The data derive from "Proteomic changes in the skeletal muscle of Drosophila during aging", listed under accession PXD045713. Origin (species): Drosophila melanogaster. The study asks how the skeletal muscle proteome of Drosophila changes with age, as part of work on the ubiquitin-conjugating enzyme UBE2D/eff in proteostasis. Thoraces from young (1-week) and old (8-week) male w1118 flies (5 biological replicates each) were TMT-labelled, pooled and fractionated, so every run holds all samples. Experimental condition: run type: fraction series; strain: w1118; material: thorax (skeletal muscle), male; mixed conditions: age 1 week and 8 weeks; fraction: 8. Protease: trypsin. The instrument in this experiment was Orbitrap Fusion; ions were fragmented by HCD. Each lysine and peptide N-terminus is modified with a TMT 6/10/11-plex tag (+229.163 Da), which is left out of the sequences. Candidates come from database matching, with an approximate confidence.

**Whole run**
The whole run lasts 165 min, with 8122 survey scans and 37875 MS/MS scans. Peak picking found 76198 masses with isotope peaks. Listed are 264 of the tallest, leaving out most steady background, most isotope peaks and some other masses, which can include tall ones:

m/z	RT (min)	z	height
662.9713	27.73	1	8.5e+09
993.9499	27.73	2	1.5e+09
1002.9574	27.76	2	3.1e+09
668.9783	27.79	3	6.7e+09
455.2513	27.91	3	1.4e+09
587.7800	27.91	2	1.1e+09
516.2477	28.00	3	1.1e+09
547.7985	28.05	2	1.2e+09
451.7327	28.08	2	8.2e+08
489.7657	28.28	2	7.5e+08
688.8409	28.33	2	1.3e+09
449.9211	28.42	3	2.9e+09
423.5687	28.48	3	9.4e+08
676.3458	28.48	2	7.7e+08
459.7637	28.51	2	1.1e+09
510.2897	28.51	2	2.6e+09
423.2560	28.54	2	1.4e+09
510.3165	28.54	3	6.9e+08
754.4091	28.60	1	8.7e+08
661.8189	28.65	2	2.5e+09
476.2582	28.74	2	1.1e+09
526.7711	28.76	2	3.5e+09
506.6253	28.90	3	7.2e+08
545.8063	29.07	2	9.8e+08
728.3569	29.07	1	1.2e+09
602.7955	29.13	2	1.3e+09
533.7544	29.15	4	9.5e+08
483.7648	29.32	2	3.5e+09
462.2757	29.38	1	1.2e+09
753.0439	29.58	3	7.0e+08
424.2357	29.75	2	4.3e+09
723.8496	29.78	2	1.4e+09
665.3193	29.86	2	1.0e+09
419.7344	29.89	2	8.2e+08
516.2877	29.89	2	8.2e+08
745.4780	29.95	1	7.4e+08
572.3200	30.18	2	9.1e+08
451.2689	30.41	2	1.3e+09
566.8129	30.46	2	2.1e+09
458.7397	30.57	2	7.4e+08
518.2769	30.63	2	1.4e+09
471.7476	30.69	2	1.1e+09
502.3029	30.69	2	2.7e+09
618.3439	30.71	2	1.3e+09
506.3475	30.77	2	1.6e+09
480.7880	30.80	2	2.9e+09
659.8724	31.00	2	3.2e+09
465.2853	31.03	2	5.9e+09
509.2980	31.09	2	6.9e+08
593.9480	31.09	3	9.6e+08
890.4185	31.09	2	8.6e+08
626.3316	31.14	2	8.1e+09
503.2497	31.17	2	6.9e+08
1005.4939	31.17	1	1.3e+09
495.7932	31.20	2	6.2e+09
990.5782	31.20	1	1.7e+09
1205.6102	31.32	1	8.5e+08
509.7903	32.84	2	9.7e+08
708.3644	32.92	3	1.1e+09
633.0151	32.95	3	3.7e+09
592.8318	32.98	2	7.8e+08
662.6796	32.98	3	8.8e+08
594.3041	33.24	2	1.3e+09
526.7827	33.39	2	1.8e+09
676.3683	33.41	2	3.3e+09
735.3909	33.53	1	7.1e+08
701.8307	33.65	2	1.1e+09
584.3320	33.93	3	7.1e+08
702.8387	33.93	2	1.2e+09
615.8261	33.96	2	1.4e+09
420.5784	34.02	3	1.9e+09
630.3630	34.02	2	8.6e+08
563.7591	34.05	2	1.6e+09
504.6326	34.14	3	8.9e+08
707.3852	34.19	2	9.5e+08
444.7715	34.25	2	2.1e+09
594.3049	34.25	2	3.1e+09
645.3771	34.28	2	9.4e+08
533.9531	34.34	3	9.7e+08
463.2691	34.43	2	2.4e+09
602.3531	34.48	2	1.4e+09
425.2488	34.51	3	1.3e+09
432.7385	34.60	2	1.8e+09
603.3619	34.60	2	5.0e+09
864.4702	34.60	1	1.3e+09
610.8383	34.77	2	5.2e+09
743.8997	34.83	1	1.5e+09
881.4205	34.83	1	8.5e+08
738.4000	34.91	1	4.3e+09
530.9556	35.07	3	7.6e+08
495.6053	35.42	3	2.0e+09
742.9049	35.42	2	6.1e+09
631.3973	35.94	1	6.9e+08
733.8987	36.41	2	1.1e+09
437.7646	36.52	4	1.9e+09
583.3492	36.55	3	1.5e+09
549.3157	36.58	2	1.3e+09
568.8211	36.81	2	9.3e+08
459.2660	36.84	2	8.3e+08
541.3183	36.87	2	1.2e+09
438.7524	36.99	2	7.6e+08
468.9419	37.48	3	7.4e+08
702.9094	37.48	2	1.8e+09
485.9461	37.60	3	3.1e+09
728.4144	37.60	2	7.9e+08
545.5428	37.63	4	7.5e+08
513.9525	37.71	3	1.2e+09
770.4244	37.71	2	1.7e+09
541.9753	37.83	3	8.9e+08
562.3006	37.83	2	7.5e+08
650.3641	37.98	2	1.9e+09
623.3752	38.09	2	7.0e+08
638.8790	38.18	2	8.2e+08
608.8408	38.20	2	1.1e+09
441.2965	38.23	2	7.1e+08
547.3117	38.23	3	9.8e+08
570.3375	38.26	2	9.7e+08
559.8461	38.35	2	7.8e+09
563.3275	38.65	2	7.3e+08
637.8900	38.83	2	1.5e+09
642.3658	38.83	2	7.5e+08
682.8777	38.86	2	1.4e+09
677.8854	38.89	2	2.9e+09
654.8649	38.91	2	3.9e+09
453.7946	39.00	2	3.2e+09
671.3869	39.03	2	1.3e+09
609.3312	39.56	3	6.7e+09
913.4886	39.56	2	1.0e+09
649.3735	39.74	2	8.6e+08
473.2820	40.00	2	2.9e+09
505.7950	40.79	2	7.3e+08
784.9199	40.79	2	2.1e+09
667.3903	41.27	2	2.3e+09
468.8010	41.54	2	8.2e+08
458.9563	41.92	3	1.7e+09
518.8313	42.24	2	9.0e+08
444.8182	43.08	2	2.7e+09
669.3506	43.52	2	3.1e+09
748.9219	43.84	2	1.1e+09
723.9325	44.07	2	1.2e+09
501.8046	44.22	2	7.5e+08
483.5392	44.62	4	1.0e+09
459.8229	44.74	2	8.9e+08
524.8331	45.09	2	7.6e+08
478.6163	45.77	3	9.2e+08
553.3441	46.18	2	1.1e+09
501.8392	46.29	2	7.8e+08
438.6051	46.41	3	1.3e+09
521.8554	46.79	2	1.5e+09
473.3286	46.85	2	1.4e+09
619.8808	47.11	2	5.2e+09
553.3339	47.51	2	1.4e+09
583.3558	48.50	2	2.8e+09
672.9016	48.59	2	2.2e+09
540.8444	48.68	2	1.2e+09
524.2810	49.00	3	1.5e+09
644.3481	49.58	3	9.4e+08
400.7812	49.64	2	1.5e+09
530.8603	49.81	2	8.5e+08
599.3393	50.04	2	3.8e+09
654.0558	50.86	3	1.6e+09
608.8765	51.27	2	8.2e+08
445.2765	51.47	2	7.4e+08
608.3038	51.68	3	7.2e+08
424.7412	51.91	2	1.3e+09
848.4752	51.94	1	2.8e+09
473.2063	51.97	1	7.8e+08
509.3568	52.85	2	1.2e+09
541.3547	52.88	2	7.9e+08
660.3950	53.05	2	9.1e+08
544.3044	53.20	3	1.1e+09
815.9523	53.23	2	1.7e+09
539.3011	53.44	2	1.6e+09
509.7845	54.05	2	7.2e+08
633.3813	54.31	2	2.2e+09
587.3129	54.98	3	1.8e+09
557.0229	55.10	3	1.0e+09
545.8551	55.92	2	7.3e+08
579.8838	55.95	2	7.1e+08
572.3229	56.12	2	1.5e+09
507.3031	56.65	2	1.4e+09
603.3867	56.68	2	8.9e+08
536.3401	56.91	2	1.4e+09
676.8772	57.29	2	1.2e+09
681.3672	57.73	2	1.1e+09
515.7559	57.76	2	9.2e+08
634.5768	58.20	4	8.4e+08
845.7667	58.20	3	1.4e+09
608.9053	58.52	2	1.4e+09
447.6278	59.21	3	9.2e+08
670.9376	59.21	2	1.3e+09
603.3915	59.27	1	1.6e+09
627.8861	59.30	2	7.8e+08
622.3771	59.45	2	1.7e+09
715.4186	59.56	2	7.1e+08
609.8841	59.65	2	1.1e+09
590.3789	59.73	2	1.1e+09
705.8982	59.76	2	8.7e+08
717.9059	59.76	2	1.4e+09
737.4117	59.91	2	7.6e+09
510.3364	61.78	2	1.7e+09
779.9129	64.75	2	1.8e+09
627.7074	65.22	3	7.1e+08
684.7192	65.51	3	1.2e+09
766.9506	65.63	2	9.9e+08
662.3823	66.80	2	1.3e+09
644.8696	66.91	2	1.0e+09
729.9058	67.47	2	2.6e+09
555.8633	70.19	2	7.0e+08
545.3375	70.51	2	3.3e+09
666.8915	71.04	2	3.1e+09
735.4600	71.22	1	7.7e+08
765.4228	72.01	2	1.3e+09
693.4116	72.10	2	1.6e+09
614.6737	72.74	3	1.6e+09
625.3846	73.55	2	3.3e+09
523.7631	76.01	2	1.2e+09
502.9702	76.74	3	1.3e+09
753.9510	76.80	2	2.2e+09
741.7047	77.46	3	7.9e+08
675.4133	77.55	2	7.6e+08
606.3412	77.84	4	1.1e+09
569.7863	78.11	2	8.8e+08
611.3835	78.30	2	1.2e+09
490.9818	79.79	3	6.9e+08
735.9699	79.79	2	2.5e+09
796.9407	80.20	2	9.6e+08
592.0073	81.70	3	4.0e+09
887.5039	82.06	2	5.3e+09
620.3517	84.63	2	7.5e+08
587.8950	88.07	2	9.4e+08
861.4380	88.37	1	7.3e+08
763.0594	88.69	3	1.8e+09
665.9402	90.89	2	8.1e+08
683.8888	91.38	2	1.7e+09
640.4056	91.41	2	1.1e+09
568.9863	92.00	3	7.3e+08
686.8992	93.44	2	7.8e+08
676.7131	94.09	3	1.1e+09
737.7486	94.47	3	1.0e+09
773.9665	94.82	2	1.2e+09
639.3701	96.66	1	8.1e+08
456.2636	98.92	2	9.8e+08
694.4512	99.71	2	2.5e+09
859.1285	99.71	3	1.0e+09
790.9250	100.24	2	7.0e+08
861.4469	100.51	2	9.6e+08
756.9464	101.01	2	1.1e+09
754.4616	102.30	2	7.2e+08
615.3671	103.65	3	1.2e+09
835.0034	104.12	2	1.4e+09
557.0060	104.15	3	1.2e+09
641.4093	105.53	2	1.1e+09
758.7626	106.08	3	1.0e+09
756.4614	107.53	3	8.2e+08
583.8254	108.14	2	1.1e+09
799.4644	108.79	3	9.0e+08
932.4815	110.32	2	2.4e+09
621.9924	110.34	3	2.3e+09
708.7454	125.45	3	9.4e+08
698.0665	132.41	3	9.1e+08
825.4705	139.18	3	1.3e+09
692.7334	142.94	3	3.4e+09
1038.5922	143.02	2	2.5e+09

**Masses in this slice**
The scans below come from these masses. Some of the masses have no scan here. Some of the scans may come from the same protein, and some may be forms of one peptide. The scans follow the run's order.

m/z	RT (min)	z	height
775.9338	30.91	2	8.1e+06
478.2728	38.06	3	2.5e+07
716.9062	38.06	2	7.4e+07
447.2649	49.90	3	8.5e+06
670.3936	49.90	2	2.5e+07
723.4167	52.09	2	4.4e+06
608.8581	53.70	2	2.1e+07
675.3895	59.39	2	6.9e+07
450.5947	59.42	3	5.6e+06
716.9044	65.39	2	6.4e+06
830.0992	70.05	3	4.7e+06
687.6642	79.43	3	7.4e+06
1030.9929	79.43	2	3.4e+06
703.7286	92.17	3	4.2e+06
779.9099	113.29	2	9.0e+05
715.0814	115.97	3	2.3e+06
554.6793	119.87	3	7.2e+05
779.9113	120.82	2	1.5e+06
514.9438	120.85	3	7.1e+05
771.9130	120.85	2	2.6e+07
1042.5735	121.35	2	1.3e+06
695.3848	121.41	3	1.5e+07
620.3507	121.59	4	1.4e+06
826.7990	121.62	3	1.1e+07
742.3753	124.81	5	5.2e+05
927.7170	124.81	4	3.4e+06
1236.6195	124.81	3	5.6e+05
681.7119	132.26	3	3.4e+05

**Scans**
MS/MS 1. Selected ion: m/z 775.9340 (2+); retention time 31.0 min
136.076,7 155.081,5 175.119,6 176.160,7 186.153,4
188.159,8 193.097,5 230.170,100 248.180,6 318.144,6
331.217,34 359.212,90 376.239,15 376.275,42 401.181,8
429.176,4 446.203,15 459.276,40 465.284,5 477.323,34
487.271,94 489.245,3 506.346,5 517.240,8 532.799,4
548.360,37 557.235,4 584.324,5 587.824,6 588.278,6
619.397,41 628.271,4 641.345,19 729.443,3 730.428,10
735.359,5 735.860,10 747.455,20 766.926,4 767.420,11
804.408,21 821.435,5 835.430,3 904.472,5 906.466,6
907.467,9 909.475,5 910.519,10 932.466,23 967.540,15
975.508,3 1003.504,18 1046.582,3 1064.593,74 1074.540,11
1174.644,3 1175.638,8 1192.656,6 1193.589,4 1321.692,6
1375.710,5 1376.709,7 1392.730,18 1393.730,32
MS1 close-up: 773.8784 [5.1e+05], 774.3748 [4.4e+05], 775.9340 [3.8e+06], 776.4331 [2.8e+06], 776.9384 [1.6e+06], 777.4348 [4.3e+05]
ID: EQPGYQAATK (99%)
From: RE25260p (CG2396, Q8SXT6)
Peak labels: 376.275 (y(1)); 477.323 (y(2)); 548.360 (y(3)); 619.397 (y(4)); 747.455 (y(5)); 910.519 (y(6)); 967.540 (y(7)); 1064.593 (y(8)); 532.799 (y(8)++); 1192.656 (y(9)); 359.212 (b(1)); 487.271 (b(2)); 584.324 (b(3)); 641.345 (b(4)); 804.408 (b(5)); 932.466 (b(6)); 1003.504 (b(7)); 1074.540 (b(8)); 729.443 (y(5)-H2O); 730.428 (y(5)-NH3); 1046.582 (y(8)-H2O); 1174.644 (y(9)-H2O); 587.824 (y(9)-H2O++); 331.217 (a(1)); 459.276 (a(2)); 904.472 (a(6)); 975.508 (a(7)); 766.926 (precursor-H2O++); 767.420 (precursor-NH3++); 155.081 (PG internal); 318.144 (PGY internal); 446.203 (QPGY internal); 517.240 (PGYQA internal); 588.278 (PGYQAA internal); 136.076 (imm. Y); 230.170 (whole tag)

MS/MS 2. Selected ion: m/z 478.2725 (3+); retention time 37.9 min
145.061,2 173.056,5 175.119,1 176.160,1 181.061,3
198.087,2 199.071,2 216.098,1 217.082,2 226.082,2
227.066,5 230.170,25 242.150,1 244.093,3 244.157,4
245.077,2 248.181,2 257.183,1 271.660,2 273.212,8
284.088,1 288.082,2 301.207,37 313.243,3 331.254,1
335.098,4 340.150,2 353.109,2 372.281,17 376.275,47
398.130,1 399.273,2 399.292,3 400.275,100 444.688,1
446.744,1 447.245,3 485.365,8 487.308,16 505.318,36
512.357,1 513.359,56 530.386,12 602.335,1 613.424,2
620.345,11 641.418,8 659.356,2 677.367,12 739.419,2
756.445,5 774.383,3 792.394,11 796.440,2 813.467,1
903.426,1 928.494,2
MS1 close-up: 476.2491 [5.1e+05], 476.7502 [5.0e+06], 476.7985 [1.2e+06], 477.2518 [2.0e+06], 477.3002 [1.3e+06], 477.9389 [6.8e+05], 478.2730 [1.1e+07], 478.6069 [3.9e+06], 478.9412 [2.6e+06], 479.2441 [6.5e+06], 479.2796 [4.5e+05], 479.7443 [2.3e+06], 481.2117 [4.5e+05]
ID: AVLQDGDEK (99%)
From: Puromycin-sensitive aminopeptidase (Psa-RC, E8NH92)
Peak labels: 376.275 (y(1)); 505.318 (y(2)); 620.345 (y(3)); 677.367 (y(4)); 792.394 (y(5)); 301.207 (b(1)); 400.275 (b(2)); 513.359 (b(3)); 641.418 (b(4)); 756.445 (b(5)); 813.467 (b(6)); 928.494 (b(7)); 487.308 (y(2)-H2O); 244.157 (y(2)-H2O++); 602.335 (y(3)-H2O); 659.356 (y(4)-H2O); 774.383 (y(5)-H2O); 903.426 (y(6)-NH3); 739.419 (b(5)-NH3); 796.440 (b(6)-NH3); 273.212 (a(1)); 372.281 (a(2)); 485.365 (a(3)); 613.424 (a(4)); 145.061 (DG-CO internal); 173.056 (DG internal); 216.098 (QD-CO internal); 217.082 (DE-CO internal); 227.066 (DE-H2O internal); 242.150 (LQ internal); 244.093 (QD internal); 245.077 (DE internal); 288.082 (DGD internal); 230.170 (whole tag)

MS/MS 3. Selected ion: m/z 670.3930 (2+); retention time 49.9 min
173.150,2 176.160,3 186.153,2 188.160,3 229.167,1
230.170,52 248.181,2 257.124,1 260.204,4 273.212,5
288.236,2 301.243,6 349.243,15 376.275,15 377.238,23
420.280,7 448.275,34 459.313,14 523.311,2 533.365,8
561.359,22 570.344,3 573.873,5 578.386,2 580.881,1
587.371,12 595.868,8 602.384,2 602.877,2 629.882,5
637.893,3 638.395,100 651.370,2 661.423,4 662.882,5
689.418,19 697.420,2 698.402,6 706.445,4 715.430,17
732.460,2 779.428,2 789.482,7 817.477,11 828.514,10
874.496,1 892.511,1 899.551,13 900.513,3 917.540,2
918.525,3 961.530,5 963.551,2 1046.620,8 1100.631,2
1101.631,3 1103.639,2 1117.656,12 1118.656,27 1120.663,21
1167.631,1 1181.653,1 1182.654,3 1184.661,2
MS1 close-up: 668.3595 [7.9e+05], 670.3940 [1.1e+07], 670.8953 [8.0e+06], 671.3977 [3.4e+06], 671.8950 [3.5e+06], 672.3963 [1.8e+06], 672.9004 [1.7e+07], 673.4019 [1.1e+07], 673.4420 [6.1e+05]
ID: FAIQQM[Oxidation]K (99%)
From: Proline dehydrogenase 1, mitochondrial (slgA, Q04499)
Peak labels: 376.275 (y(1)); 523.311 (y(2)); 651.370 (y(3)); 779.428 (y(4)); 892.511 (y(5)); 963.551 (y(6)); 377.238 (b(1)); 448.275 (b(2)); 561.359 (b(3)); 689.418 (b(4)); 817.477 (b(5)); 459.313 (y(2)-CH4SO); 587.371 (y(3)-CH4SO); 715.430 (y(4)-CH4SO); 828.514 (y(5)-CH4SO); 899.551 (y(6)-CH4SO); 900.513 (b(6)-CH4SO); 349.243 (a(1)); 420.280 (a(2)); 533.365 (a(3)); 661.423 (a(4)); 789.482 (a(5)); 638.395 (precursor-CH4SO++); 230.170 (whole tag)

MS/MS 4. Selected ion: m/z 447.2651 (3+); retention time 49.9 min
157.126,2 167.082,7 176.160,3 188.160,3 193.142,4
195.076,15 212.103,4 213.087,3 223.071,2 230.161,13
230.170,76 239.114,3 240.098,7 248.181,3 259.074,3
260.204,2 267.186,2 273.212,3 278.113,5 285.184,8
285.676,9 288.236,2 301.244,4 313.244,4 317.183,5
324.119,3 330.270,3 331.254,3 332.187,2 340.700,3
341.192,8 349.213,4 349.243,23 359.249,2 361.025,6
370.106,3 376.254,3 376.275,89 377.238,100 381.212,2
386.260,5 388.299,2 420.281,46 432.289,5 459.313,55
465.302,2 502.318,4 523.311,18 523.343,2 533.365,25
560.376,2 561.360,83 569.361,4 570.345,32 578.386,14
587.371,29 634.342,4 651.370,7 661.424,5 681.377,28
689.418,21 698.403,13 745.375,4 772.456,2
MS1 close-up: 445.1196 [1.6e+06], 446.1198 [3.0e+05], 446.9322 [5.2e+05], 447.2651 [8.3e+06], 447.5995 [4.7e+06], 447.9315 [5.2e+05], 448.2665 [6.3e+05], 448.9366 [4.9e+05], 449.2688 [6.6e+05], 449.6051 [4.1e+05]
The same neutral mass as scan 3, in a different charge state and at about the same time. The peaks in common include that scan's b(1), b(3), b(4), y(1), y(2) and y(3).
ID: FAIQQM[Oxidation]K (95%)
From: Proline dehydrogenase 1, mitochondrial (slgA, Q04499)
Peak labels: 376.275 (y(1)); 523.311 (y(2)); 651.370 (y(3)); 377.238 (b(1)); 561.360 (b(3)); 689.418 (b(4)); 359.249 (y(1)-NH3); 459.313 (y(2)-CH4SO); 587.371 (y(3)-CH4SO); 634.342 (y(3)-NH3); 349.243 (a(1)); 420.281 (a(2)); 533.365 (a(3)); 661.424 (a(4)); 230.170 (whole tag)

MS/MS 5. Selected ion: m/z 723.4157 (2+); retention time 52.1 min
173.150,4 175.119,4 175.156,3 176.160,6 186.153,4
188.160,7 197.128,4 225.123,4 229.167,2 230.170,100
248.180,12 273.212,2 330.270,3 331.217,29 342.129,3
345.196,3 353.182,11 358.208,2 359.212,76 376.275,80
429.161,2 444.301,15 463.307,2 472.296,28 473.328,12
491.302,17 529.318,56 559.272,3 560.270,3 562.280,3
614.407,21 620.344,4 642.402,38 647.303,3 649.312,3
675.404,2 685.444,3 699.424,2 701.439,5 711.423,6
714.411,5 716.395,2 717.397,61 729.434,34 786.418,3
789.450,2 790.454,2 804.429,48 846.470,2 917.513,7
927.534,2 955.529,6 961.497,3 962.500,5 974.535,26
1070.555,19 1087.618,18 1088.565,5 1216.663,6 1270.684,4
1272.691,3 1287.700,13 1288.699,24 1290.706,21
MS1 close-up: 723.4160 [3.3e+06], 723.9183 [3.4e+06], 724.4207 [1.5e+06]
ID: EIGISPEDK (99%)
From: Proline dehydrogenase 1, mitochondrial (slgA, Q04499)
Peak labels: 376.275 (y(1)); 491.302 (y(2)); 620.344 (y(3)); 717.397 (y(4)); 804.429 (y(5)); 917.513 (y(6)); 974.535 (y(7)); 1087.618 (y(8)); 359.212 (b(1)); 472.296 (b(2)); 529.318 (b(3)); 642.402 (b(4)); 729.434 (b(5)); 955.529 (b(7)); 1070.555 (b(8)); 786.418 (y(5)-H2O); 711.423 (b(5)-H2O); 331.217 (a(1)); 444.301 (a(2)); 614.407 (a(4)); 701.439 (a(5)); 927.534 (a(7)); 714.411 (precursor-H2O++); 342.129 (PED internal); 429.161 (SPED internal); 230.170 (whole tag)

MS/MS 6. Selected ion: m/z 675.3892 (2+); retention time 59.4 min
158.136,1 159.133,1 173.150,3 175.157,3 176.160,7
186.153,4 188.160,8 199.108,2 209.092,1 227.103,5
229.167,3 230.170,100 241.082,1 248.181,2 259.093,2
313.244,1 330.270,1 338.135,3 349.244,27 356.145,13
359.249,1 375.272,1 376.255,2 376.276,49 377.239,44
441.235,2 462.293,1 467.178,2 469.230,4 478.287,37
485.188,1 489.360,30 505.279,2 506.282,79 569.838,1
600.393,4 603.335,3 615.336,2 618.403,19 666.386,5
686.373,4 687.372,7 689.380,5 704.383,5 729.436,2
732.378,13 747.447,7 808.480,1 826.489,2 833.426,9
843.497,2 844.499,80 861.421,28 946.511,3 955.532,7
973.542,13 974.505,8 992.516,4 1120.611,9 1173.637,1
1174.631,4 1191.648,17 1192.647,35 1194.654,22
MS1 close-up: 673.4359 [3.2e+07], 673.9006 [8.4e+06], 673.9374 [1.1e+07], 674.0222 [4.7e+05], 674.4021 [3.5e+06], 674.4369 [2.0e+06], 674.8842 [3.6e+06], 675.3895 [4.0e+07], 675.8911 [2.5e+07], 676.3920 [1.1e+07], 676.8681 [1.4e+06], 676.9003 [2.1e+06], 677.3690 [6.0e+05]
ID: FEPEEIK (99%)
From: Probable cytochrome P450 6a13 (Cyp6a13, Q9V4U9)
Peak labels: 376.276 (y(1)); 489.360 (y(2)); 618.403 (y(3)); 747.447 (y(4)); 844.499 (y(5)); 973.542 (y(6)); 377.239 (b(1)); 506.282 (b(2)); 603.335 (b(3)); 732.378 (b(4)); 861.421 (b(5)); 974.505 (b(6)); 359.249 (y(1)-NH3); 600.393 (y(3)-H2O); 729.436 (y(4)-H2O); 826.489 (y(5)-H2O); 955.532 (y(6)-H2O); 349.244 (a(1)); 478.287 (a(2)); 704.383 (a(4)); 833.426 (a(5)); 946.511 (a(6)); 666.386 (precursor-H2O++); 199.108 (EP-CO internal); 209.092 (EP-H2O internal); 227.103 (EP internal); 241.082 (EE-H2O internal); 259.093 (EE internal); 338.135 (EPE-H2O internal); 356.145 (EPE internal); 469.230 (PEEI internal); 485.188 (EPEE internal); 230.170 (whole tag)

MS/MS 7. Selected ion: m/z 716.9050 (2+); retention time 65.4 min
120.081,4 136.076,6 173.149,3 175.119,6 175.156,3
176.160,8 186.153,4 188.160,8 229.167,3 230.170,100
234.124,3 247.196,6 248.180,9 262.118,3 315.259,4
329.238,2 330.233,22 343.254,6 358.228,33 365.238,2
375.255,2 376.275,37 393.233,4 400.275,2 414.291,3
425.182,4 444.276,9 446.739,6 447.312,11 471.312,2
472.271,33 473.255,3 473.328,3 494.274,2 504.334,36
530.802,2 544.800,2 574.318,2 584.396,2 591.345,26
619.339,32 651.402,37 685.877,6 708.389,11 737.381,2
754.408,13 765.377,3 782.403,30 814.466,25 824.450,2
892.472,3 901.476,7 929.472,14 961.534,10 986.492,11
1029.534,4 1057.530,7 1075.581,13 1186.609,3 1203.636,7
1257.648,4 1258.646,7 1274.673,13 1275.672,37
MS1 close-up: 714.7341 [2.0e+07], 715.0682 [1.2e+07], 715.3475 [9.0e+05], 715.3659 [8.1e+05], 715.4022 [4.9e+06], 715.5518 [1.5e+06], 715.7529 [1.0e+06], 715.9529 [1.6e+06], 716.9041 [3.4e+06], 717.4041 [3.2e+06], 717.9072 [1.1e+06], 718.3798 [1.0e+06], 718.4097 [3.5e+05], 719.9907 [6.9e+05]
ID: QNFYFGAK (99%)
From: Proline dehydrogenase 1, mitochondrial (slgA, Q04499)
Peak labels: 376.275 (y(1)); 447.312 (y(2)); 504.334 (y(3)); 651.402 (y(4)); 814.466 (y(5)); 961.534 (y(6)); 1075.581 (y(7)); 358.228 (b(1)); 472.271 (b(2)); 619.339 (b(3)); 782.403 (b(4)); 929.472 (b(5)); 986.492 (b(6)); 1057.530 (b(7)); 765.377 (b(4)-NH3); 330.233 (a(1)); 444.276 (a(2)); 591.345 (a(3)); 754.408 (a(4)); 901.476 (a(5)); 1029.534 (a(7)); 708.389 (precursor-NH3++); 234.124 (NF-CO internal); 262.118 (NF internal); 425.182 (NFY internal); 120.081 (imm. F); 136.076 (imm. Y); 230.170 (whole tag)

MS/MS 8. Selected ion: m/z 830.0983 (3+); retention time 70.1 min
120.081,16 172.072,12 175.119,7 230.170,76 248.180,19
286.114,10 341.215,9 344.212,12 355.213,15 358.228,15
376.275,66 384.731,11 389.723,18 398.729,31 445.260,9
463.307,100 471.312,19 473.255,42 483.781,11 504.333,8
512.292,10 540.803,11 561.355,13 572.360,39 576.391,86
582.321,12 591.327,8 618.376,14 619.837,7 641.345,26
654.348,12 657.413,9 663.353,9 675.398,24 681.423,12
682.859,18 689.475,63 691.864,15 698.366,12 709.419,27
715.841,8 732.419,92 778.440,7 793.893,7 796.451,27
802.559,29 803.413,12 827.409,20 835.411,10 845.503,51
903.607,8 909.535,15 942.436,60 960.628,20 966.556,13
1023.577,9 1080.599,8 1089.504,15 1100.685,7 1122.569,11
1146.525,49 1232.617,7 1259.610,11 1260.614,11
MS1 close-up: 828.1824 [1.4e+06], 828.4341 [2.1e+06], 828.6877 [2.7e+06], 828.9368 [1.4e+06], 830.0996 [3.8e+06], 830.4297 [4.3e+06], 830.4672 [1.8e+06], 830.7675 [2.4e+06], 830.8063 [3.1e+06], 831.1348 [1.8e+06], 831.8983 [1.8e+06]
ID: NEPAGEDFGINGNVIGGGGQK (99%)
From: Putative polypeptide N-acetylgalactosaminyltransferase 9 (Pgant9, Q8MRC9)
Peak labels: 376.275 (y(1)); 504.333 (y(2)); 561.355 (y(3)); 618.376 (y(4)); 675.398 (y(5)); 732.419 (y(6)); 845.503 (y(7)); 344.212 (b(1)); 473.255 (b(2)); 641.345 (b(4)); 698.366 (b(5)); 827.409 (b(6)); 942.436 (b(7)); 1089.504 (b(8)); 1146.525 (b(9)); 1259.610 (b(10)); 445.260 (a(2)); 172.072 (GGG internal); 286.114 (NGN internal); 120.081 (imm. F); 230.170 (whole tag); 1260.614 (b(10) M+1)

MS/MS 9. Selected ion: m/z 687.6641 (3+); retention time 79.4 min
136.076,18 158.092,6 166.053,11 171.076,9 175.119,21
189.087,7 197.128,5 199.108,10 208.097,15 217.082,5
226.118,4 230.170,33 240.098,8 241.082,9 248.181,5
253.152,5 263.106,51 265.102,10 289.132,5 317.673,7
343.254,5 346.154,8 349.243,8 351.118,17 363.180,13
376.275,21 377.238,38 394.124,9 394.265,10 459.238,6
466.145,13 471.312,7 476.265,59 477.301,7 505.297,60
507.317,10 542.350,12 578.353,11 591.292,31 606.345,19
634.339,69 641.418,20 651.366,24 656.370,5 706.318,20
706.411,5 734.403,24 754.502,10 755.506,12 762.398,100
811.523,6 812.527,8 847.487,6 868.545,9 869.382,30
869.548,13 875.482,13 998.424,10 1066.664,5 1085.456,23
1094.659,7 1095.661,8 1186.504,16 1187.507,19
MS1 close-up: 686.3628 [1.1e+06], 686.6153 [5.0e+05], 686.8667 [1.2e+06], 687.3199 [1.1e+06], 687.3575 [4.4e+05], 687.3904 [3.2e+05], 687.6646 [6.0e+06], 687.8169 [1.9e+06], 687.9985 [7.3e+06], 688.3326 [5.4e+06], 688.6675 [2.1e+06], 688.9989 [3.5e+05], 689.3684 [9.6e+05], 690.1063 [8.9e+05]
ID: FQEQITSEYDDLGMR (99%)
From: GH23568p (parvin, Q9VWD0)
Peak labels: 175.119 (y(1)); 363.180 (y(3)); 476.265 (y(4)); 591.292 (y(5)); 706.318 (y(6)); 869.382 (y(7)); 998.424 (y(8)); 1085.456 (y(9)); 1186.504 (y(10)); 377.238 (b(1)); 505.297 (b(2)); 634.339 (b(3)); 762.398 (b(4)); 875.482 (b(5)); 158.092 (y(1)-NH3); 289.132 (y(2)-NH3); 346.154 (y(3)-NH3); 459.238 (y(4)-NH3); 349.243 (a(1)); 477.301 (a(2)); 606.345 (a(3)); 734.403 (a(4)); 847.487 (a(5)); 171.076 (TS-H2O internal); 189.087 (TS internal); 217.082 (SE internal); 394.124 (YDD internal); 136.076 (imm. Y); 230.170 (whole tag); 1187.507 (y(10) M+1)

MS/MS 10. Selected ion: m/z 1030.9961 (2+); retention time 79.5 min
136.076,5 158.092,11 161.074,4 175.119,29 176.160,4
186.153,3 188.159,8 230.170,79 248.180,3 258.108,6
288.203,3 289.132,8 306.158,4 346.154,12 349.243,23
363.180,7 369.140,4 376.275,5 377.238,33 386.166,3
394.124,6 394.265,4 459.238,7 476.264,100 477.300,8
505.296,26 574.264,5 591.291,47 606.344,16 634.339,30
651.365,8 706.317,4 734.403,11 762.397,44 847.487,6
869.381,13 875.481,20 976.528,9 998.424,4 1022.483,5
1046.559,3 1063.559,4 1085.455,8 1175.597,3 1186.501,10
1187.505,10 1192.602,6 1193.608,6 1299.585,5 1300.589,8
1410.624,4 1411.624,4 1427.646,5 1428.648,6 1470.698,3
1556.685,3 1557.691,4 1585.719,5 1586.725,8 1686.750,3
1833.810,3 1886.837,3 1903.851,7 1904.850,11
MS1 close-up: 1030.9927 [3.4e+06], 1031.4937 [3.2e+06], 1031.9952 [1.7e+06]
The same neutral mass as scan 9, in a different charge state and at about the same time. Recurring here: that scan's y(3), y(4), y(5), y(6), y(7), y(8), y(9) and y(10).
ID: FQEQITSEYDDLGMR (99%)
From: GH23568p (parvin, Q9VWD0)
Peak labels: 175.119 (y(1)); 306.158 (y(2)); 363.180 (y(3)); 476.264 (y(4)); 591.291 (y(5)); 706.317 (y(6)); 869.381 (y(7)); 998.424 (y(8)); 1085.455 (y(9)); 1186.501 (y(10)); 1299.585 (y(11)); 1427.646 (y(12)); 1556.685 (y(13)); 377.238 (b(1)); 505.296 (b(2)); 634.339 (b(3)); 762.397 (b(4)); 875.481 (b(5)); 976.528 (b(6)); 1063.559 (b(7)); 1192.602 (b(8)); 1470.698 (b(10)); 1585.719 (b(11)); 158.092 (y(1)-NH3); 289.132 (y(2)-NH3); 346.154 (y(3)-NH3); 459.238 (y(4)-NH3); 574.264 (y(5)-NH3); 1410.624 (y(12)-NH3); 349.243 (a(1)); 477.300 (a(2)); 606.344 (a(3)); 734.403 (a(4)); 847.487 (a(5)); 1022.483 (precursor-NH3++); 258.108 (QE internal); 386.166 (QEQ internal); 394.124 (YDD internal); 136.076 (imm. Y); 230.170 (whole tag); 1187.505 (y(10) M+1); 1193.608 (b(8) M+1); 1411.624 (y(12)-NH3 M+1); 1428.648 (y(12) M+1); 1557.691 (y(13) M+1); 1586.725 (b(11) M+1)

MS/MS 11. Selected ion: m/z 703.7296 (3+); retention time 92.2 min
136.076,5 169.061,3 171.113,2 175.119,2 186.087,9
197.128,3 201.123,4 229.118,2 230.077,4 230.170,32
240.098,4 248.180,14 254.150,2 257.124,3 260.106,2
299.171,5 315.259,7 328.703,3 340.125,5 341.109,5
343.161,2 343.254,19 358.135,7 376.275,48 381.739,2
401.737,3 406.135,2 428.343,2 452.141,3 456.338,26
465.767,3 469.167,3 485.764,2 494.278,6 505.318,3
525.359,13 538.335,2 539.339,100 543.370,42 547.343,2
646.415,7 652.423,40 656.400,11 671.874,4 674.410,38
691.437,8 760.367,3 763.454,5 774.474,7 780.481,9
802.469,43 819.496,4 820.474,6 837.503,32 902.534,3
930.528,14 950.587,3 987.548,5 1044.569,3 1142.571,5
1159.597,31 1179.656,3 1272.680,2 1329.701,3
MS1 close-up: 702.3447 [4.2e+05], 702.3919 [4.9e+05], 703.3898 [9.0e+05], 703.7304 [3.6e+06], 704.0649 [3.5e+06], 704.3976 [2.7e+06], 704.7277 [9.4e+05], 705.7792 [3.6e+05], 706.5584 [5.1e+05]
ID: IISMQQGGDLGQIYK (99%)
From: Arginine kinase 1 (Argk1, P48610)
Peak labels: 376.275 (y(1)); 539.339 (y(2)); 652.423 (y(3)); 780.481 (y(4)); 837.503 (y(5)); 950.587 (y(6)); 1179.656 (y(9)); 343.254 (b(1)); 456.338 (b(2)); 543.370 (b(3)); 674.410 (b(4)); 802.469 (b(5)); 930.528 (b(6)); 987.548 (b(7)); 1044.569 (b(8)); 1159.597 (b(9)); 1272.680 (b(10)); 1329.701 (b(11)); 763.454 (y(4)-NH3); 820.474 (y(5)-NH3); 525.359 (b(3)-H2O); 656.400 (b(4)-H2O); 1142.571 (b(9)-NH3); 315.259 (a(1)); 428.343 (a(2)); 646.415 (a(4)); 774.474 (a(5)); 902.534 (a(6)); 171.113 (LG internal); 186.087 (QG internal); 201.123 (IS internal); 229.118 (DL internal); 230.077 (GGD internal); 257.124 (QQ internal); 260.106 (MQ internal); 299.171 (LGQ internal); 343.161 (GGDL internal); 358.135 (QGGD internal); 136.076 (imm. Y); 230.170 (whole tag)

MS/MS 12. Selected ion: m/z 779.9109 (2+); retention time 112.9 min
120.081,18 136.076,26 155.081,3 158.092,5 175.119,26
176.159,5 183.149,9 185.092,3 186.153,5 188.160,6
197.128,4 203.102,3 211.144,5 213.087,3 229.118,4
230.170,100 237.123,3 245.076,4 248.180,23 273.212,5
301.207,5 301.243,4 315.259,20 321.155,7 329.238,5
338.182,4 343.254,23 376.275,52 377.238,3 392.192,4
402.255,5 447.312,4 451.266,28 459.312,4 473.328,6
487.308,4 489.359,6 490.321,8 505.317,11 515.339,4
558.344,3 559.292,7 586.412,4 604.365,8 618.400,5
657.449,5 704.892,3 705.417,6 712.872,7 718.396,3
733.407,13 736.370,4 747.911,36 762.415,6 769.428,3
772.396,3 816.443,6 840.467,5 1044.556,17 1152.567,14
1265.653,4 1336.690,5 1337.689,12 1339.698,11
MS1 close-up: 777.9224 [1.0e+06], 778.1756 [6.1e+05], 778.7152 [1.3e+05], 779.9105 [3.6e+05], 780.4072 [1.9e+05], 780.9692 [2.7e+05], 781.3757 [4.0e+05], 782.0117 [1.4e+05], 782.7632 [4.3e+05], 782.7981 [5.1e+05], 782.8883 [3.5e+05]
ID: IFNEM[Oxidation]LDLYR (99%)
From: Puromycin-sensitive aminopeptidase (Psa-RC, E8NH92)
Peak labels: 175.119 (y(1)); 338.182 (y(2)); 451.266 (y(3)); 343.254 (b(1)); 490.321 (b(2)); 604.365 (b(3)); 733.407 (b(4)); 158.092 (y(1)-NH3); 321.155 (y(2)-NH3); 762.415 (y(6)-CH4SO); 1152.567 (y(9)-CH4SO); 816.443 (b(5)-CH4SO); 1044.556 (b(7)-CH4SO); 315.259 (a(1)); 747.911 (precursor-CH4SO++); 120.081 (imm. F); 136.076 (imm. Y); 230.170 (whole tag)

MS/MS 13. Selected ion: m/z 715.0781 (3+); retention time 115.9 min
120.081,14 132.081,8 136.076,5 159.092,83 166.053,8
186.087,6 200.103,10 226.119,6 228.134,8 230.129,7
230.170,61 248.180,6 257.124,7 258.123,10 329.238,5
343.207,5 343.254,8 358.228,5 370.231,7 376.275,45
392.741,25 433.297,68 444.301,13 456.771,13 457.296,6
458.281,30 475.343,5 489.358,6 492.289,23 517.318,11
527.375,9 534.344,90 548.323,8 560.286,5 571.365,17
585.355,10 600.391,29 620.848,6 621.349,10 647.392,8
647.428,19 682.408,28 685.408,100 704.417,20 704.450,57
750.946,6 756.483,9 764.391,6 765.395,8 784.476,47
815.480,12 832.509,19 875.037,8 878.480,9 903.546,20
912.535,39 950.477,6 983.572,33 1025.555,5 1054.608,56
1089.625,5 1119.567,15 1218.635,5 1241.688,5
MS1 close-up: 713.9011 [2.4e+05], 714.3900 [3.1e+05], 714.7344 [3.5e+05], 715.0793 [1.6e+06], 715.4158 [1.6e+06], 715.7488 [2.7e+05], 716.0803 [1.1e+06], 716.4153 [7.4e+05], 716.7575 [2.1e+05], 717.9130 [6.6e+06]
ID: LDLNVQAAWAQGITGK (99%)
From: Neuroendocrine convertase 2 (amon, Q9VBC7)
Peak labels: 376.275 (y(1)); 433.297 (y(2)); 534.344 (y(3)); 647.428 (y(4)); 704.450 (y(5)); 832.509 (y(6)); 903.546 (y(7)); 1089.625 (y(8)); 343.254 (b(1)); 458.281 (b(2)); 571.365 (b(3)); 685.408 (b(4)); 784.476 (b(5)); 912.535 (b(6)); 983.572 (b(7)); 1054.608 (b(8)); 517.318 (y(3)-NH3); 815.480 (y(6)-NH3); 756.483 (a(5)); 186.087 (QG internal); 200.103 (QA internal); 228.134 (LN internal); 230.129 (AW-CO internal); 257.124 (AQG internal); 258.123 (AW internal); 159.092 (imm. W); 230.170 (whole tag)

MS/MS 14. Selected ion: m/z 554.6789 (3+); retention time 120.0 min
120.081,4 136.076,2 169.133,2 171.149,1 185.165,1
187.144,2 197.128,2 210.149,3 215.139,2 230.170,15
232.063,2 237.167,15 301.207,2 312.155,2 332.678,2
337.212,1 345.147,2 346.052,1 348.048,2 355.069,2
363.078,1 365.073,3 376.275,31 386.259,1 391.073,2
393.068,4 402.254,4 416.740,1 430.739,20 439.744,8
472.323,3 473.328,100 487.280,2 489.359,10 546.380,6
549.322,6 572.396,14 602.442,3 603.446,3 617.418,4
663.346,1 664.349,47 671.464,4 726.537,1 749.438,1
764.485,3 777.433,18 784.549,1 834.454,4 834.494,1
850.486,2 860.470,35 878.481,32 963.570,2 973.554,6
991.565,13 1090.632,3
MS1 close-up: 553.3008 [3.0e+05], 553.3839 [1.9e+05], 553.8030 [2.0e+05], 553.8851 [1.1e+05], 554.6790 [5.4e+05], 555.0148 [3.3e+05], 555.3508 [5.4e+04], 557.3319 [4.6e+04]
ID: ATFDITLVVPK (99%)
From: Puromycin-sensitive aminopeptidase (Psa-RC, E8NH92)
Peak labels: 376.275 (y(1)); 473.328 (y(2)); 237.167 (y(2)++); 572.396 (y(3)); 671.464 (y(4)); 784.549 (y(5)); 301.207 (b(1)); 402.254 (b(2)); 549.322 (b(3)); 664.349 (b(4)); 777.433 (b(5)); 878.481 (b(6)); 991.565 (b(7)); 1090.632 (b(8)); 860.470 (b(6)-H2O); 973.554 (b(7)-H2O); 749.438 (a(5)); 850.486 (a(6)); 963.570 (a(7)); 169.133 (VP-CO internal); 187.144 (IT-CO internal); 197.128 (VP internal); 215.139 (IT internal); 120.081 (imm. F); 230.170 (whole tag)

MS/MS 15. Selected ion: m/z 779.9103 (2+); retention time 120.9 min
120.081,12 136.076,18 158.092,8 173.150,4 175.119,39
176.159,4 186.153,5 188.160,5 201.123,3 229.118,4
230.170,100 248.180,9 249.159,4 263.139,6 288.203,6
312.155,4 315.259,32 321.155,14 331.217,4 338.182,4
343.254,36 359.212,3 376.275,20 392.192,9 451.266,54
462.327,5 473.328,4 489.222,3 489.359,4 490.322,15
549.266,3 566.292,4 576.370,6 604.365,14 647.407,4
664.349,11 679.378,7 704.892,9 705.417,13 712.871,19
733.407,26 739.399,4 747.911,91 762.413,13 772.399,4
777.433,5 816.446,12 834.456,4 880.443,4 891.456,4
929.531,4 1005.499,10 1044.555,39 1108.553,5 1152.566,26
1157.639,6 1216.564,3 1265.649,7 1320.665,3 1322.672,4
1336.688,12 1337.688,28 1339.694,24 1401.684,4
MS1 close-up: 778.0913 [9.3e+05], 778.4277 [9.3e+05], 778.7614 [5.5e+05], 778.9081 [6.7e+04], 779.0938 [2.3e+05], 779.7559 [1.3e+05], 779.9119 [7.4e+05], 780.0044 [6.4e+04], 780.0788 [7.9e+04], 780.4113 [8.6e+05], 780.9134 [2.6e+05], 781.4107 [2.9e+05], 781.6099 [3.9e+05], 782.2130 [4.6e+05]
Same precursor as scan 12, but 8 min later. The peaks in common include that scan's b(1), b(2), b(3), b(4), y(1), y(2) and y(3).
ID: IFNEM[Oxidation]LDLYR (99%)
From: Puromycin-sensitive aminopeptidase (Psa-RC, E8NH92)
Peak labels: 175.119 (y(1)); 338.182 (y(2)); 451.266 (y(3)); 566.292 (y(4)); 679.378 (y(5)); 1216.564 (y(9)); 343.254 (b(1)); 490.322 (b(2)); 604.365 (b(3)); 733.407 (b(4)); 880.443 (b(5)); 1108.553 (b(7)); 158.092 (y(1)-NH3); 321.155 (y(2)-NH3); 549.266 (y(4)-NH3); 762.413 (y(6)-CH4SO); 891.456 (y(7)-CH4SO); 1005.499 (y(8)-CH4SO); 1152.566 (y(9)-CH4SO); 816.446 (b(5)-CH4SO); 929.531 (b(6)-CH4SO); 1044.555 (b(7)-CH4SO); 1157.639 (b(8)-CH4SO); 315.259 (a(1)); 462.327 (a(2)); 576.370 (a(3)); 705.417 (a(4)); 747.911 (precursor-CH4SO++); 120.081 (imm. F); 136.076 (imm. Y); 230.170 (whole tag)

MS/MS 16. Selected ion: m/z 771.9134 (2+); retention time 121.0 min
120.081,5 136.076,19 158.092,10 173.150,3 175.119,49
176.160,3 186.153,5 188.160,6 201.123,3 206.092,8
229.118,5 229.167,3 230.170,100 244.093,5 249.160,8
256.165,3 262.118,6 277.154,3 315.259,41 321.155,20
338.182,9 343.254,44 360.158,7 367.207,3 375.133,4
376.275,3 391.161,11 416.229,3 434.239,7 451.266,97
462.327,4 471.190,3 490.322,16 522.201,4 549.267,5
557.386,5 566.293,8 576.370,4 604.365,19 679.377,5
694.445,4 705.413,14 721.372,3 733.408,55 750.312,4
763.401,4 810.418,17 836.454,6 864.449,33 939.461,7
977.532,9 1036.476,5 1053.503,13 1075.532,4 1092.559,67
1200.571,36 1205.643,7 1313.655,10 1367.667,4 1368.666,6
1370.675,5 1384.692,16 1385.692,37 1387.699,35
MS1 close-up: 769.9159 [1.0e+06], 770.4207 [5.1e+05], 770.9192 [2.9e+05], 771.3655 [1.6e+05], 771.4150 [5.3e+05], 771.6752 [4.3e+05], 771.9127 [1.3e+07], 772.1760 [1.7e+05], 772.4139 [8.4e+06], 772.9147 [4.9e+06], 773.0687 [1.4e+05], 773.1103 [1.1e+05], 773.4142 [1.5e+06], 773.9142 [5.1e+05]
Compared with scan 15, the neutral mass is about 15.99 Da lighter. The peaks in common include that scan's b(2), b(3), b(4), y(1), y(2), y(3), y(4) and y(5). Moved by the same mass: scan 15's b(5) to 864.449, b(7) to 1092.559, y(9) to 1200.571.
ID: IFNEMLDLYR (99%)
From: Puromycin-sensitive aminopeptidase (Psa-RC, E8NH92)
Peak labels: 175.119 (y(1)); 338.182 (y(2)); 451.266 (y(3)); 566.293 (y(4)); 679.377 (y(5)); 810.418 (y(6)); 939.461 (y(7)); 1053.503 (y(8)); 1200.571 (y(9)); 343.254 (b(1)); 490.322 (b(2)); 604.365 (b(3)); 733.408 (b(4)); 864.449 (b(5)); 977.532 (b(6)); 1092.559 (b(7)); 1205.643 (b(8)); 158.092 (y(1)-NH3); 321.155 (y(2)-NH3); 434.239 (y(3)-NH3); 549.267 (y(4)-NH3); 1036.476 (y(8)-NH3); 1075.532 (b(7)-NH3); 315.259 (a(1)); 462.327 (a(2)); 576.370 (a(3)); 705.413 (a(4)); 836.454 (a(5)); 763.401 (precursor-NH3++); 201.123 (LD-CO internal); 229.118 (LD internal); 244.093 (NE internal); 249.160 (LY-CO internal); 262.118 (FN internal); 277.154 (LY internal); 360.158 (MLD internal); 375.133 (NEM internal); 391.161 (FNE internal); 522.201 (FNEM internal); 120.081 (imm. F); 136.076 (imm. Y); 230.170 (whole tag)

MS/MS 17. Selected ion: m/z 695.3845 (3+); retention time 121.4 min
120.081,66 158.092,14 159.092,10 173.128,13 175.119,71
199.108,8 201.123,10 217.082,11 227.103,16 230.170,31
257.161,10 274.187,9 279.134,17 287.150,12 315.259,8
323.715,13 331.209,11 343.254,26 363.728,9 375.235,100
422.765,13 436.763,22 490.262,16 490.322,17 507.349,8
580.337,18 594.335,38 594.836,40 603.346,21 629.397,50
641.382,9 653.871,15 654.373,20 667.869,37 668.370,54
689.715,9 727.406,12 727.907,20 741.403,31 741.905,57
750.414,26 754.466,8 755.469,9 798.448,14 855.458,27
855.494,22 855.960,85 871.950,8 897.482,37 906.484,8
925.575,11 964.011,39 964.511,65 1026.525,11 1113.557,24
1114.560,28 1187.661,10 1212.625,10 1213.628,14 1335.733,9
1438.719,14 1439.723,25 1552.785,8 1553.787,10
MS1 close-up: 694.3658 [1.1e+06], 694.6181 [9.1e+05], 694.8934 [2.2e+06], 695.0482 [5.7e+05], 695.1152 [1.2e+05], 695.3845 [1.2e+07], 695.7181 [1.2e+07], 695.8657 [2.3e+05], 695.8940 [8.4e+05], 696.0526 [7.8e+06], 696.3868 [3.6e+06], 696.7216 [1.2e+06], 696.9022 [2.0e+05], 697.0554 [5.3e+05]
ID: LFRPEVSEFFLDTVR (99%)
From: Probable cytochrome P450 6a13 (Cyp6a13, Q9V4U9)
Peak labels: 175.119 (y(1)); 274.187 (y(2)); 375.235 (y(3)); 490.262 (y(4)); 603.346 (y(5)); 750.414 (y(6)); 897.482 (y(7)); 1026.525 (y(8)); 1113.557 (y(9)); 1212.625 (y(10)); 1438.719 (y(12)); 343.254 (b(1)); 490.322 (b(2)); 323.715 (b(3)++); 436.763 (b(5)++); 1187.661 (b(8)); 594.335 (b(8)++); 667.869 (b(9)++); 741.403 (b(10)++); 855.458 (b(12)++); 158.092 (y(1)-NH3); 257.161 (y(2)-NH3); 629.397 (b(3)-NH3); 363.728 (b(4)-NH3++); 855.494 (b(5)-NH3); 315.259 (a(1)); 689.715 (precursor-NH3+++); 173.128 (TV-CO internal); 199.108 (PE-CO internal); 201.123 (TV internal); 217.082 (SE internal); 227.103 (PE internal); 120.081 (imm. F); 230.170 (whole tag); 594.836 (b(8)++ M+1); 668.370 (b(9)++ M+1); 1114.560 (y(9) M+1); 1213.628 (y(10) M+1); 1439.723 (y(12) M+1)

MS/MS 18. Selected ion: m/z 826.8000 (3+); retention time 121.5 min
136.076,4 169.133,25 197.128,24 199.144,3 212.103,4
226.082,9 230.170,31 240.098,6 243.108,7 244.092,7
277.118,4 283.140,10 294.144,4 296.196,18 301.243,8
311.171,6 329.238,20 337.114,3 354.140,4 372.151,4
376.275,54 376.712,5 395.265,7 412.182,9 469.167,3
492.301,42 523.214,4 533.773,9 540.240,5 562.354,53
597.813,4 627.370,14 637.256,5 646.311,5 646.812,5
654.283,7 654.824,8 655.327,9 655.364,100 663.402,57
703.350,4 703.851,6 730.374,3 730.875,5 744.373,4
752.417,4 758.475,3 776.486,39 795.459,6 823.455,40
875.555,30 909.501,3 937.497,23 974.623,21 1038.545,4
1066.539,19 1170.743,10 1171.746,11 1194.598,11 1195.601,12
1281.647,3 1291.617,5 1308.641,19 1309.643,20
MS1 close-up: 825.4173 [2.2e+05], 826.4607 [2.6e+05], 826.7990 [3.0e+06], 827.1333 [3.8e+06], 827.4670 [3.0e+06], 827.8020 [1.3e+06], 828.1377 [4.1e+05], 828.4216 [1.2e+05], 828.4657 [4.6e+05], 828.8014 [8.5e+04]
ID: VYYPANEQNPVVVLTWK (99%)
From: N-acyl-aliphatic-L-amino acid amidohydrolase (Dmel\CG6465, Q9I7K3)
Peak labels: 376.275 (y(1)); 562.354 (y(2)); 663.402 (y(3)); 776.486 (y(4)); 875.555 (y(5)); 974.623 (y(6)); 1170.743 (y(8)); 329.238 (b(1)); 492.301 (b(2)); 655.364 (b(3)); 752.417 (b(4)); 823.455 (b(5)); 937.497 (b(6)); 1066.539 (b(7)); 1194.598 (b(8)); 1308.641 (b(9)); 758.475 (y(4)-H2O); 1291.617 (b(9)-NH3); 301.243 (a(1)); 627.370 (a(3)); 795.459 (a(5)); 909.501 (a(6)); 1038.545 (a(7)); 169.133 (PV-CO internal); 197.128 (PV internal); 199.144 (VV internal); 212.103 (NP internal); 226.082 (NE-H2O internal); 243.108 (QN internal); 244.092 (NE internal); 283.140 (PAN internal); 296.196 (PVV internal); 311.171 (NPV internal); 354.140 (NEQ-H2O internal); 372.151 (NEQ internal); 395.265 (PVVV internal); 412.182 (PANE internal); 540.240 (PANEQ internal); 654.283 (PANEQN internal); 136.076 (imm. Y); 230.170 (whole tag); 1171.746 (y(8) M+1); 1195.601 (b(8) M+1); 1309.643 (b(9) M+1)

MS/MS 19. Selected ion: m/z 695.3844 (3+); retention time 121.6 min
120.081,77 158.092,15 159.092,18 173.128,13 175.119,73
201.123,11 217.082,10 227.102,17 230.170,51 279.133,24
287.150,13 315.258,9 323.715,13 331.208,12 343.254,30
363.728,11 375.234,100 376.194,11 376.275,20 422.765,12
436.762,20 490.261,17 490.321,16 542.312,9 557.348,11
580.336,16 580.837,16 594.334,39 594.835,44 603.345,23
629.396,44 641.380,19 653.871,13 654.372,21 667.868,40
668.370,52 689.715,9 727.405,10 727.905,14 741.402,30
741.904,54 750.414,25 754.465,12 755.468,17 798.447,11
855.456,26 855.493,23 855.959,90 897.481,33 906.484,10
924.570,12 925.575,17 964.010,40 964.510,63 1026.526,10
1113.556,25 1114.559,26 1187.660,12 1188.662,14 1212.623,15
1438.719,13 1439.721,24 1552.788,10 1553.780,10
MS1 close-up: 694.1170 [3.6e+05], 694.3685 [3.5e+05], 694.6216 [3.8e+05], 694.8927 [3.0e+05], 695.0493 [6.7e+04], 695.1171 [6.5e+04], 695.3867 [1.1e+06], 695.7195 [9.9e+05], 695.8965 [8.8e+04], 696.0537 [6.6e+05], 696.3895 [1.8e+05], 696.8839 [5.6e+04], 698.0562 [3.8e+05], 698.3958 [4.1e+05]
Same precursor as scan 17 and at about the same time. Recurring here: that scan's y(4), y(5), y(6), y(7), y(8), y(9), y(10) and y(12).
ID: LFRPEVSEFFLDTVR (99%)
From: Probable cytochrome P450 6a13 (Cyp6a13, Q9V4U9)
Peak labels: 175.119 (y(1)); 375.234 (y(3)); 490.261 (y(4)); 603.345 (y(5)); 750.414 (y(6)); 897.481 (y(7)); 1026.526 (y(8)); 1113.556 (y(9)); 1212.623 (y(10)); 1438.719 (y(12)); 343.254 (b(1)); 490.321 (b(2)); 323.715 (b(3)++); 436.762 (b(5)++); 1187.660 (b(8)); 594.334 (b(8)++); 667.868 (b(9)++); 741.402 (b(10)++); 855.456 (b(12)++); 158.092 (y(1)-NH3); 629.396 (b(3)-NH3); 363.728 (b(4)-NH3++); 855.493 (b(5)-NH3); 315.258 (a(1)); 173.128 (TV-CO internal); 201.123 (TV internal); 217.082 (SE internal); 227.102 (PE internal); 120.081 (imm. F); 230.170 (whole tag); 594.835 (b(8)++ M+1); 668.370 (b(9)++ M+1); 1114.559 (y(9) M+1); 1188.662 (b(8) M+1)

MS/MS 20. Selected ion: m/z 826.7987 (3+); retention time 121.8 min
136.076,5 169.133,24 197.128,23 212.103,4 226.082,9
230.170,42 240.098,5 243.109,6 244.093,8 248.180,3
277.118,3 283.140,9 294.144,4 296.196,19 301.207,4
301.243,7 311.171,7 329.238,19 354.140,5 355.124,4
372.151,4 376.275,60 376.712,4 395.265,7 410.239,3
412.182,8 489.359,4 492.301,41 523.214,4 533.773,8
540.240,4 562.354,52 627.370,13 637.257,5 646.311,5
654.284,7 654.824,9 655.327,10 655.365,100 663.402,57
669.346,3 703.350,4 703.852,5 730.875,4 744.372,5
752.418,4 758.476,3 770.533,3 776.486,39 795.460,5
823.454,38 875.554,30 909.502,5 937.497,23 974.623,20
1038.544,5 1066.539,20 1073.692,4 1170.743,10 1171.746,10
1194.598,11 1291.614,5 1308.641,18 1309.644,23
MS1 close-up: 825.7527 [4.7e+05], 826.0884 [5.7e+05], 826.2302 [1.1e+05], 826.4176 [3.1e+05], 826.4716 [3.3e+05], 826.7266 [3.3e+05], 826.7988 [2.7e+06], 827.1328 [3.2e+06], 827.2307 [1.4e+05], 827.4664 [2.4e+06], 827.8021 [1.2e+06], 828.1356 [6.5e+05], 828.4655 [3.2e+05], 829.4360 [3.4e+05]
The same precursor as scan 18 and at about the same time. Shared peaks include scan 18's b(9), y(1), y(2), y(3), y(4), y(5), y(6) and y(8).
ID: VYYPANEQNPVVVLTWK (99%)
From: N-acyl-aliphatic-L-amino acid amidohydrolase (Dmel\CG6465, Q9I7K3)
Peak labels: 376.275 (y(1)); 562.354 (y(2)); 663.402 (y(3)); 776.486 (y(4)); 875.554 (y(5)); 974.623 (y(6)); 1073.692 (y(7)); 1170.743 (y(8)); 329.238 (b(1)); 492.301 (b(2)); 655.365 (b(3)); 752.418 (b(4)); 823.454 (b(5)); 937.497 (b(6)); 1066.539 (b(7)); 1194.598 (b(8)); 1308.641 (b(9)); 758.476 (y(4)-H2O); 1291.614 (b(9)-NH3); 301.243 (a(1)); 627.370 (a(3)); 795.460 (a(5)); 909.502 (a(6)); 1038.544 (a(7)); 169.133 (PV-CO internal); 197.128 (PV internal); 212.103 (NP internal); 226.082 (NE-H2O internal); 243.109 (QN internal); 244.093 (NE internal); 283.140 (PAN internal); 296.196 (PVV internal); 311.171 (NPV internal); 354.140 (NEQ-H2O internal); 372.151 (NEQ internal); 395.265 (PVVV internal); 410.239 (NPVV internal); 412.182 (PANE internal); 540.240 (PANEQ internal); 654.284 (PANEQN internal); 136.076 (imm. Y); 230.170 (whole tag); 1171.746 (y(8) M+1); 1309.644 (b(9) M+1)

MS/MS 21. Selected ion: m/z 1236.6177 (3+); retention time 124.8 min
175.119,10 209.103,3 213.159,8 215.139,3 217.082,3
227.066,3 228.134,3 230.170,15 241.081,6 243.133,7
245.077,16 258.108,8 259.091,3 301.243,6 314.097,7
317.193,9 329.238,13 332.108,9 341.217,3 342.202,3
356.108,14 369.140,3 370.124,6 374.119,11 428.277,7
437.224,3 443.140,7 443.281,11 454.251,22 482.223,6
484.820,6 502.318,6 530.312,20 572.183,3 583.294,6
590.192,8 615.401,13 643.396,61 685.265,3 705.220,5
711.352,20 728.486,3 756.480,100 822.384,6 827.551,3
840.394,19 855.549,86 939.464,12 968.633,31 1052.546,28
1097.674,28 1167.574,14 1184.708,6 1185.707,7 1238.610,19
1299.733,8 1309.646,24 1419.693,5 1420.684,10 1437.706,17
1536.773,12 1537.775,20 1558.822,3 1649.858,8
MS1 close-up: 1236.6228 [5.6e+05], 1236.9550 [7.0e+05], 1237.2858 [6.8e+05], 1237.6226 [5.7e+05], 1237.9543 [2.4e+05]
ID: VNSLIVLESDEEEDEQLVQAADLVEQEHAAR (99%)
From: Otefin (Ote, P20240)
Peak labels: 175.119 (y(1)); 317.193 (y(3)); 454.251 (y(4)); 583.294 (y(5)); 711.352 (y(6)); 840.394 (y(7)); 939.464 (y(8)); 1052.546 (y(9)); 1167.574 (y(10)); 1238.610 (y(11)); 1309.646 (y(12)); 1437.706 (y(13)); 1536.773 (y(14)); 1649.858 (y(15)); 329.238 (b(1)); 443.281 (b(2)); 530.312 (b(3)); 643.396 (b(4)); 756.480 (b(5)); 855.549 (b(6)); 968.633 (b(7)); 1097.674 (b(8)); 1184.708 (b(9)); 1299.733 (b(10)); 437.224 (y(4)-NH3); 822.384 (y(7)-H2O); 1419.693 (y(13)-H2O); 1420.684 (y(13)-NH3); 301.243 (a(1)); 502.318 (a(3)); 615.401 (a(4)); 728.486 (a(5)); 827.551 (a(6)); 209.103 (HA internal); 213.159 (IV internal); 215.139 (LE-CO internal); 217.082 (ES internal); 227.066 (DE-H2O internal); 228.134 (VQ internal); 241.081 (EE-H2O internal); 243.133 (LE internal); 245.077 (DE internal); 258.108 (EQ internal); 259.091 (EE internal); 314.097 (ESD-H2O internal); 332.108 (ESD internal); 341.217 (QLV internal); 342.202 (VLE internal); 356.108 (DEE-H2O internal); 374.119 (DEE internal); 230.170 (whole tag); 1185.707 (b(9) M+1); 1537.775 (y(14) M+1)

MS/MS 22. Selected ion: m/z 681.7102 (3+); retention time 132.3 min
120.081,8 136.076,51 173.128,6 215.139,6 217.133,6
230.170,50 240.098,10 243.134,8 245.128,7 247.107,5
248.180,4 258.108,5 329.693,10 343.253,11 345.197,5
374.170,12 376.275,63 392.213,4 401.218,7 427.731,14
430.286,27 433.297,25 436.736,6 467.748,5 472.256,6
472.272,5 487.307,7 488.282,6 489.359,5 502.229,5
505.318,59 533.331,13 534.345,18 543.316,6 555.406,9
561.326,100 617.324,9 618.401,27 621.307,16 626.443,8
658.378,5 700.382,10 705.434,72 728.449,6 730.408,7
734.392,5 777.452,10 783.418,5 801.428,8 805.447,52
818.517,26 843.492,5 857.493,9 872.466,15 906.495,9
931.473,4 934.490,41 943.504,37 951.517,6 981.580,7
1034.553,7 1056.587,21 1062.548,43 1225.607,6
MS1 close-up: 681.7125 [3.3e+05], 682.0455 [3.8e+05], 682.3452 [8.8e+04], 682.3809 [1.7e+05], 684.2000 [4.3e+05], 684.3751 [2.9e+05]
ID: LSMPFEQYLSLEK (99%)
From: Protein tudor (tud, P25823)
Peak labels: 376.275 (y(1)); 505.318 (y(2)); 618.401 (y(3)); 705.434 (y(4)); 818.517 (y(5)); 981.580 (y(6)); 343.253 (b(1)); 430.286 (b(2)); 561.326 (b(3)); 658.378 (b(4)); 805.447 (b(5)); 934.490 (b(6)); 1062.548 (b(7)); 1225.607 (b(8)); 487.307 (y(2)-H2O); 543.316 (b(3)-H2O); 533.331 (a(3)); 777.452 (a(5)); 906.495 (a(6)); 1034.553 (a(7)); 215.139 (LE-CO internal); 217.133 (PF-CO internal); 240.098 (EQ-H2O internal); 243.134 (LE internal); 245.128 (PF internal); 258.108 (EQ internal); 374.170 (PFE internal); 502.229 (PFEQ internal); 120.081 (imm. F); 136.076 (imm. Y); 230.170 (whole tag)

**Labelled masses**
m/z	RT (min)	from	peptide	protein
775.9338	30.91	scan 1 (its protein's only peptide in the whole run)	EQPGYQAATK	RE25260p (Q8SXT6) (rests on one peptide)
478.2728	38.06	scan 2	AVLQDGDEK	Psa-RC
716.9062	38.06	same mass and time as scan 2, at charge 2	AVLQDGDEK	Psa-RC
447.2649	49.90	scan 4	FAIQQM[Oxidation]K	slgA
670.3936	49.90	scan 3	FAIQQM[Oxidation]K	slgA
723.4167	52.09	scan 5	EIGISPEDK	slgA
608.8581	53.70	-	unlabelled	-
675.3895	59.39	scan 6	FEPEEIK	Cyp6a13
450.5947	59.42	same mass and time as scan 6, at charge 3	FEPEEIK	Cyp6a13
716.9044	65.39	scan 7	QNFYFGAK	slgA
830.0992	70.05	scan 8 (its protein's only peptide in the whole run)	NEPAGEDFGINGNVIGGGGQK	Pgant9 (rests on one peptide)
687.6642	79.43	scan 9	FQEQITSEYDDLGMR	parvin
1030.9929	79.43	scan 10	FQEQITSEYDDLGMR	parvin
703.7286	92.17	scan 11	IISMQQGGDLGQIYK	Argk1
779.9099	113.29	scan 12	IFNEM[Oxidation]LDLYR	Psa-RC
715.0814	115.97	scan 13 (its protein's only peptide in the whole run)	LDLNVQAAWAQGITGK	amon (rests on one peptide)
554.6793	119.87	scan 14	ATFDITLVVPK	Psa-RC
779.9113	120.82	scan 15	IFNEM[Oxidation]LDLYR	Psa-RC
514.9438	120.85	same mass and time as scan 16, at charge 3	IFNEMLDLYR	Psa-RC
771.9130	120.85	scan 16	IFNEMLDLYR	Psa-RC
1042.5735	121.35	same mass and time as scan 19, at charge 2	LFRPEVSEFFLDTVR	Cyp6a13
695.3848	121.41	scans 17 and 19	LFRPEVSEFFLDTVR	Cyp6a13
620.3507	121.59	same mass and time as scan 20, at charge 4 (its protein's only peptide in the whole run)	VYYPANEQNPVVVLTWK	N-acyl-aliphatic-L-amino acid amidohydrolase (Q9I7K3) (rests on one peptide)
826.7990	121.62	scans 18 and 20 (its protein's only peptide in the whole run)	VYYPANEQNPVVVLTWK	N-acyl-aliphatic-L-amino acid amidohydrolase (Q9I7K3) (rests on one peptide)
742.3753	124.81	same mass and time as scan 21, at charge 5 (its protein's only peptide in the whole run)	VNSLIVLESDEEEDEQLVQAADLVEQEHAAR	Ote (rests on one peptide)
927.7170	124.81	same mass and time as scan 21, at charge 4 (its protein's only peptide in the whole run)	VNSLIVLESDEEEDEQLVQAADLVEQEHAAR	Ote (rests on one peptide)
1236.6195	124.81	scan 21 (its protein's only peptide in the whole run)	VNSLIVLESDEEEDEQLVQAADLVEQEHAAR	Ote (rests on one peptide)
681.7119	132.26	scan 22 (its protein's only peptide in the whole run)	LSMPFEQYLSLEK	tud (rests on one peptide)

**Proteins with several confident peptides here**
- Scans 2, 12, 14, 15 and 16: 3 peptides of Puromycin-sensitive aminopeptidase (Psa-RC, E8NH92). These scans cover residues 363-373 and 913-931 of its 1075 residues.
- Scans 3, 4, 5 and 7: 3 peptides of Proline dehydrogenase 1, mitochondrial (slgA, Q04499). These scans cover residues 501-508 and 580-595 of its 681 residues.
- Scans 6, 17 and 19: 2 peptides of Probable cytochrome P450 6a13 (Cyp6a13, Q9V4U9). These scans cover residues 234-248 and 412-418 of its 493 residues.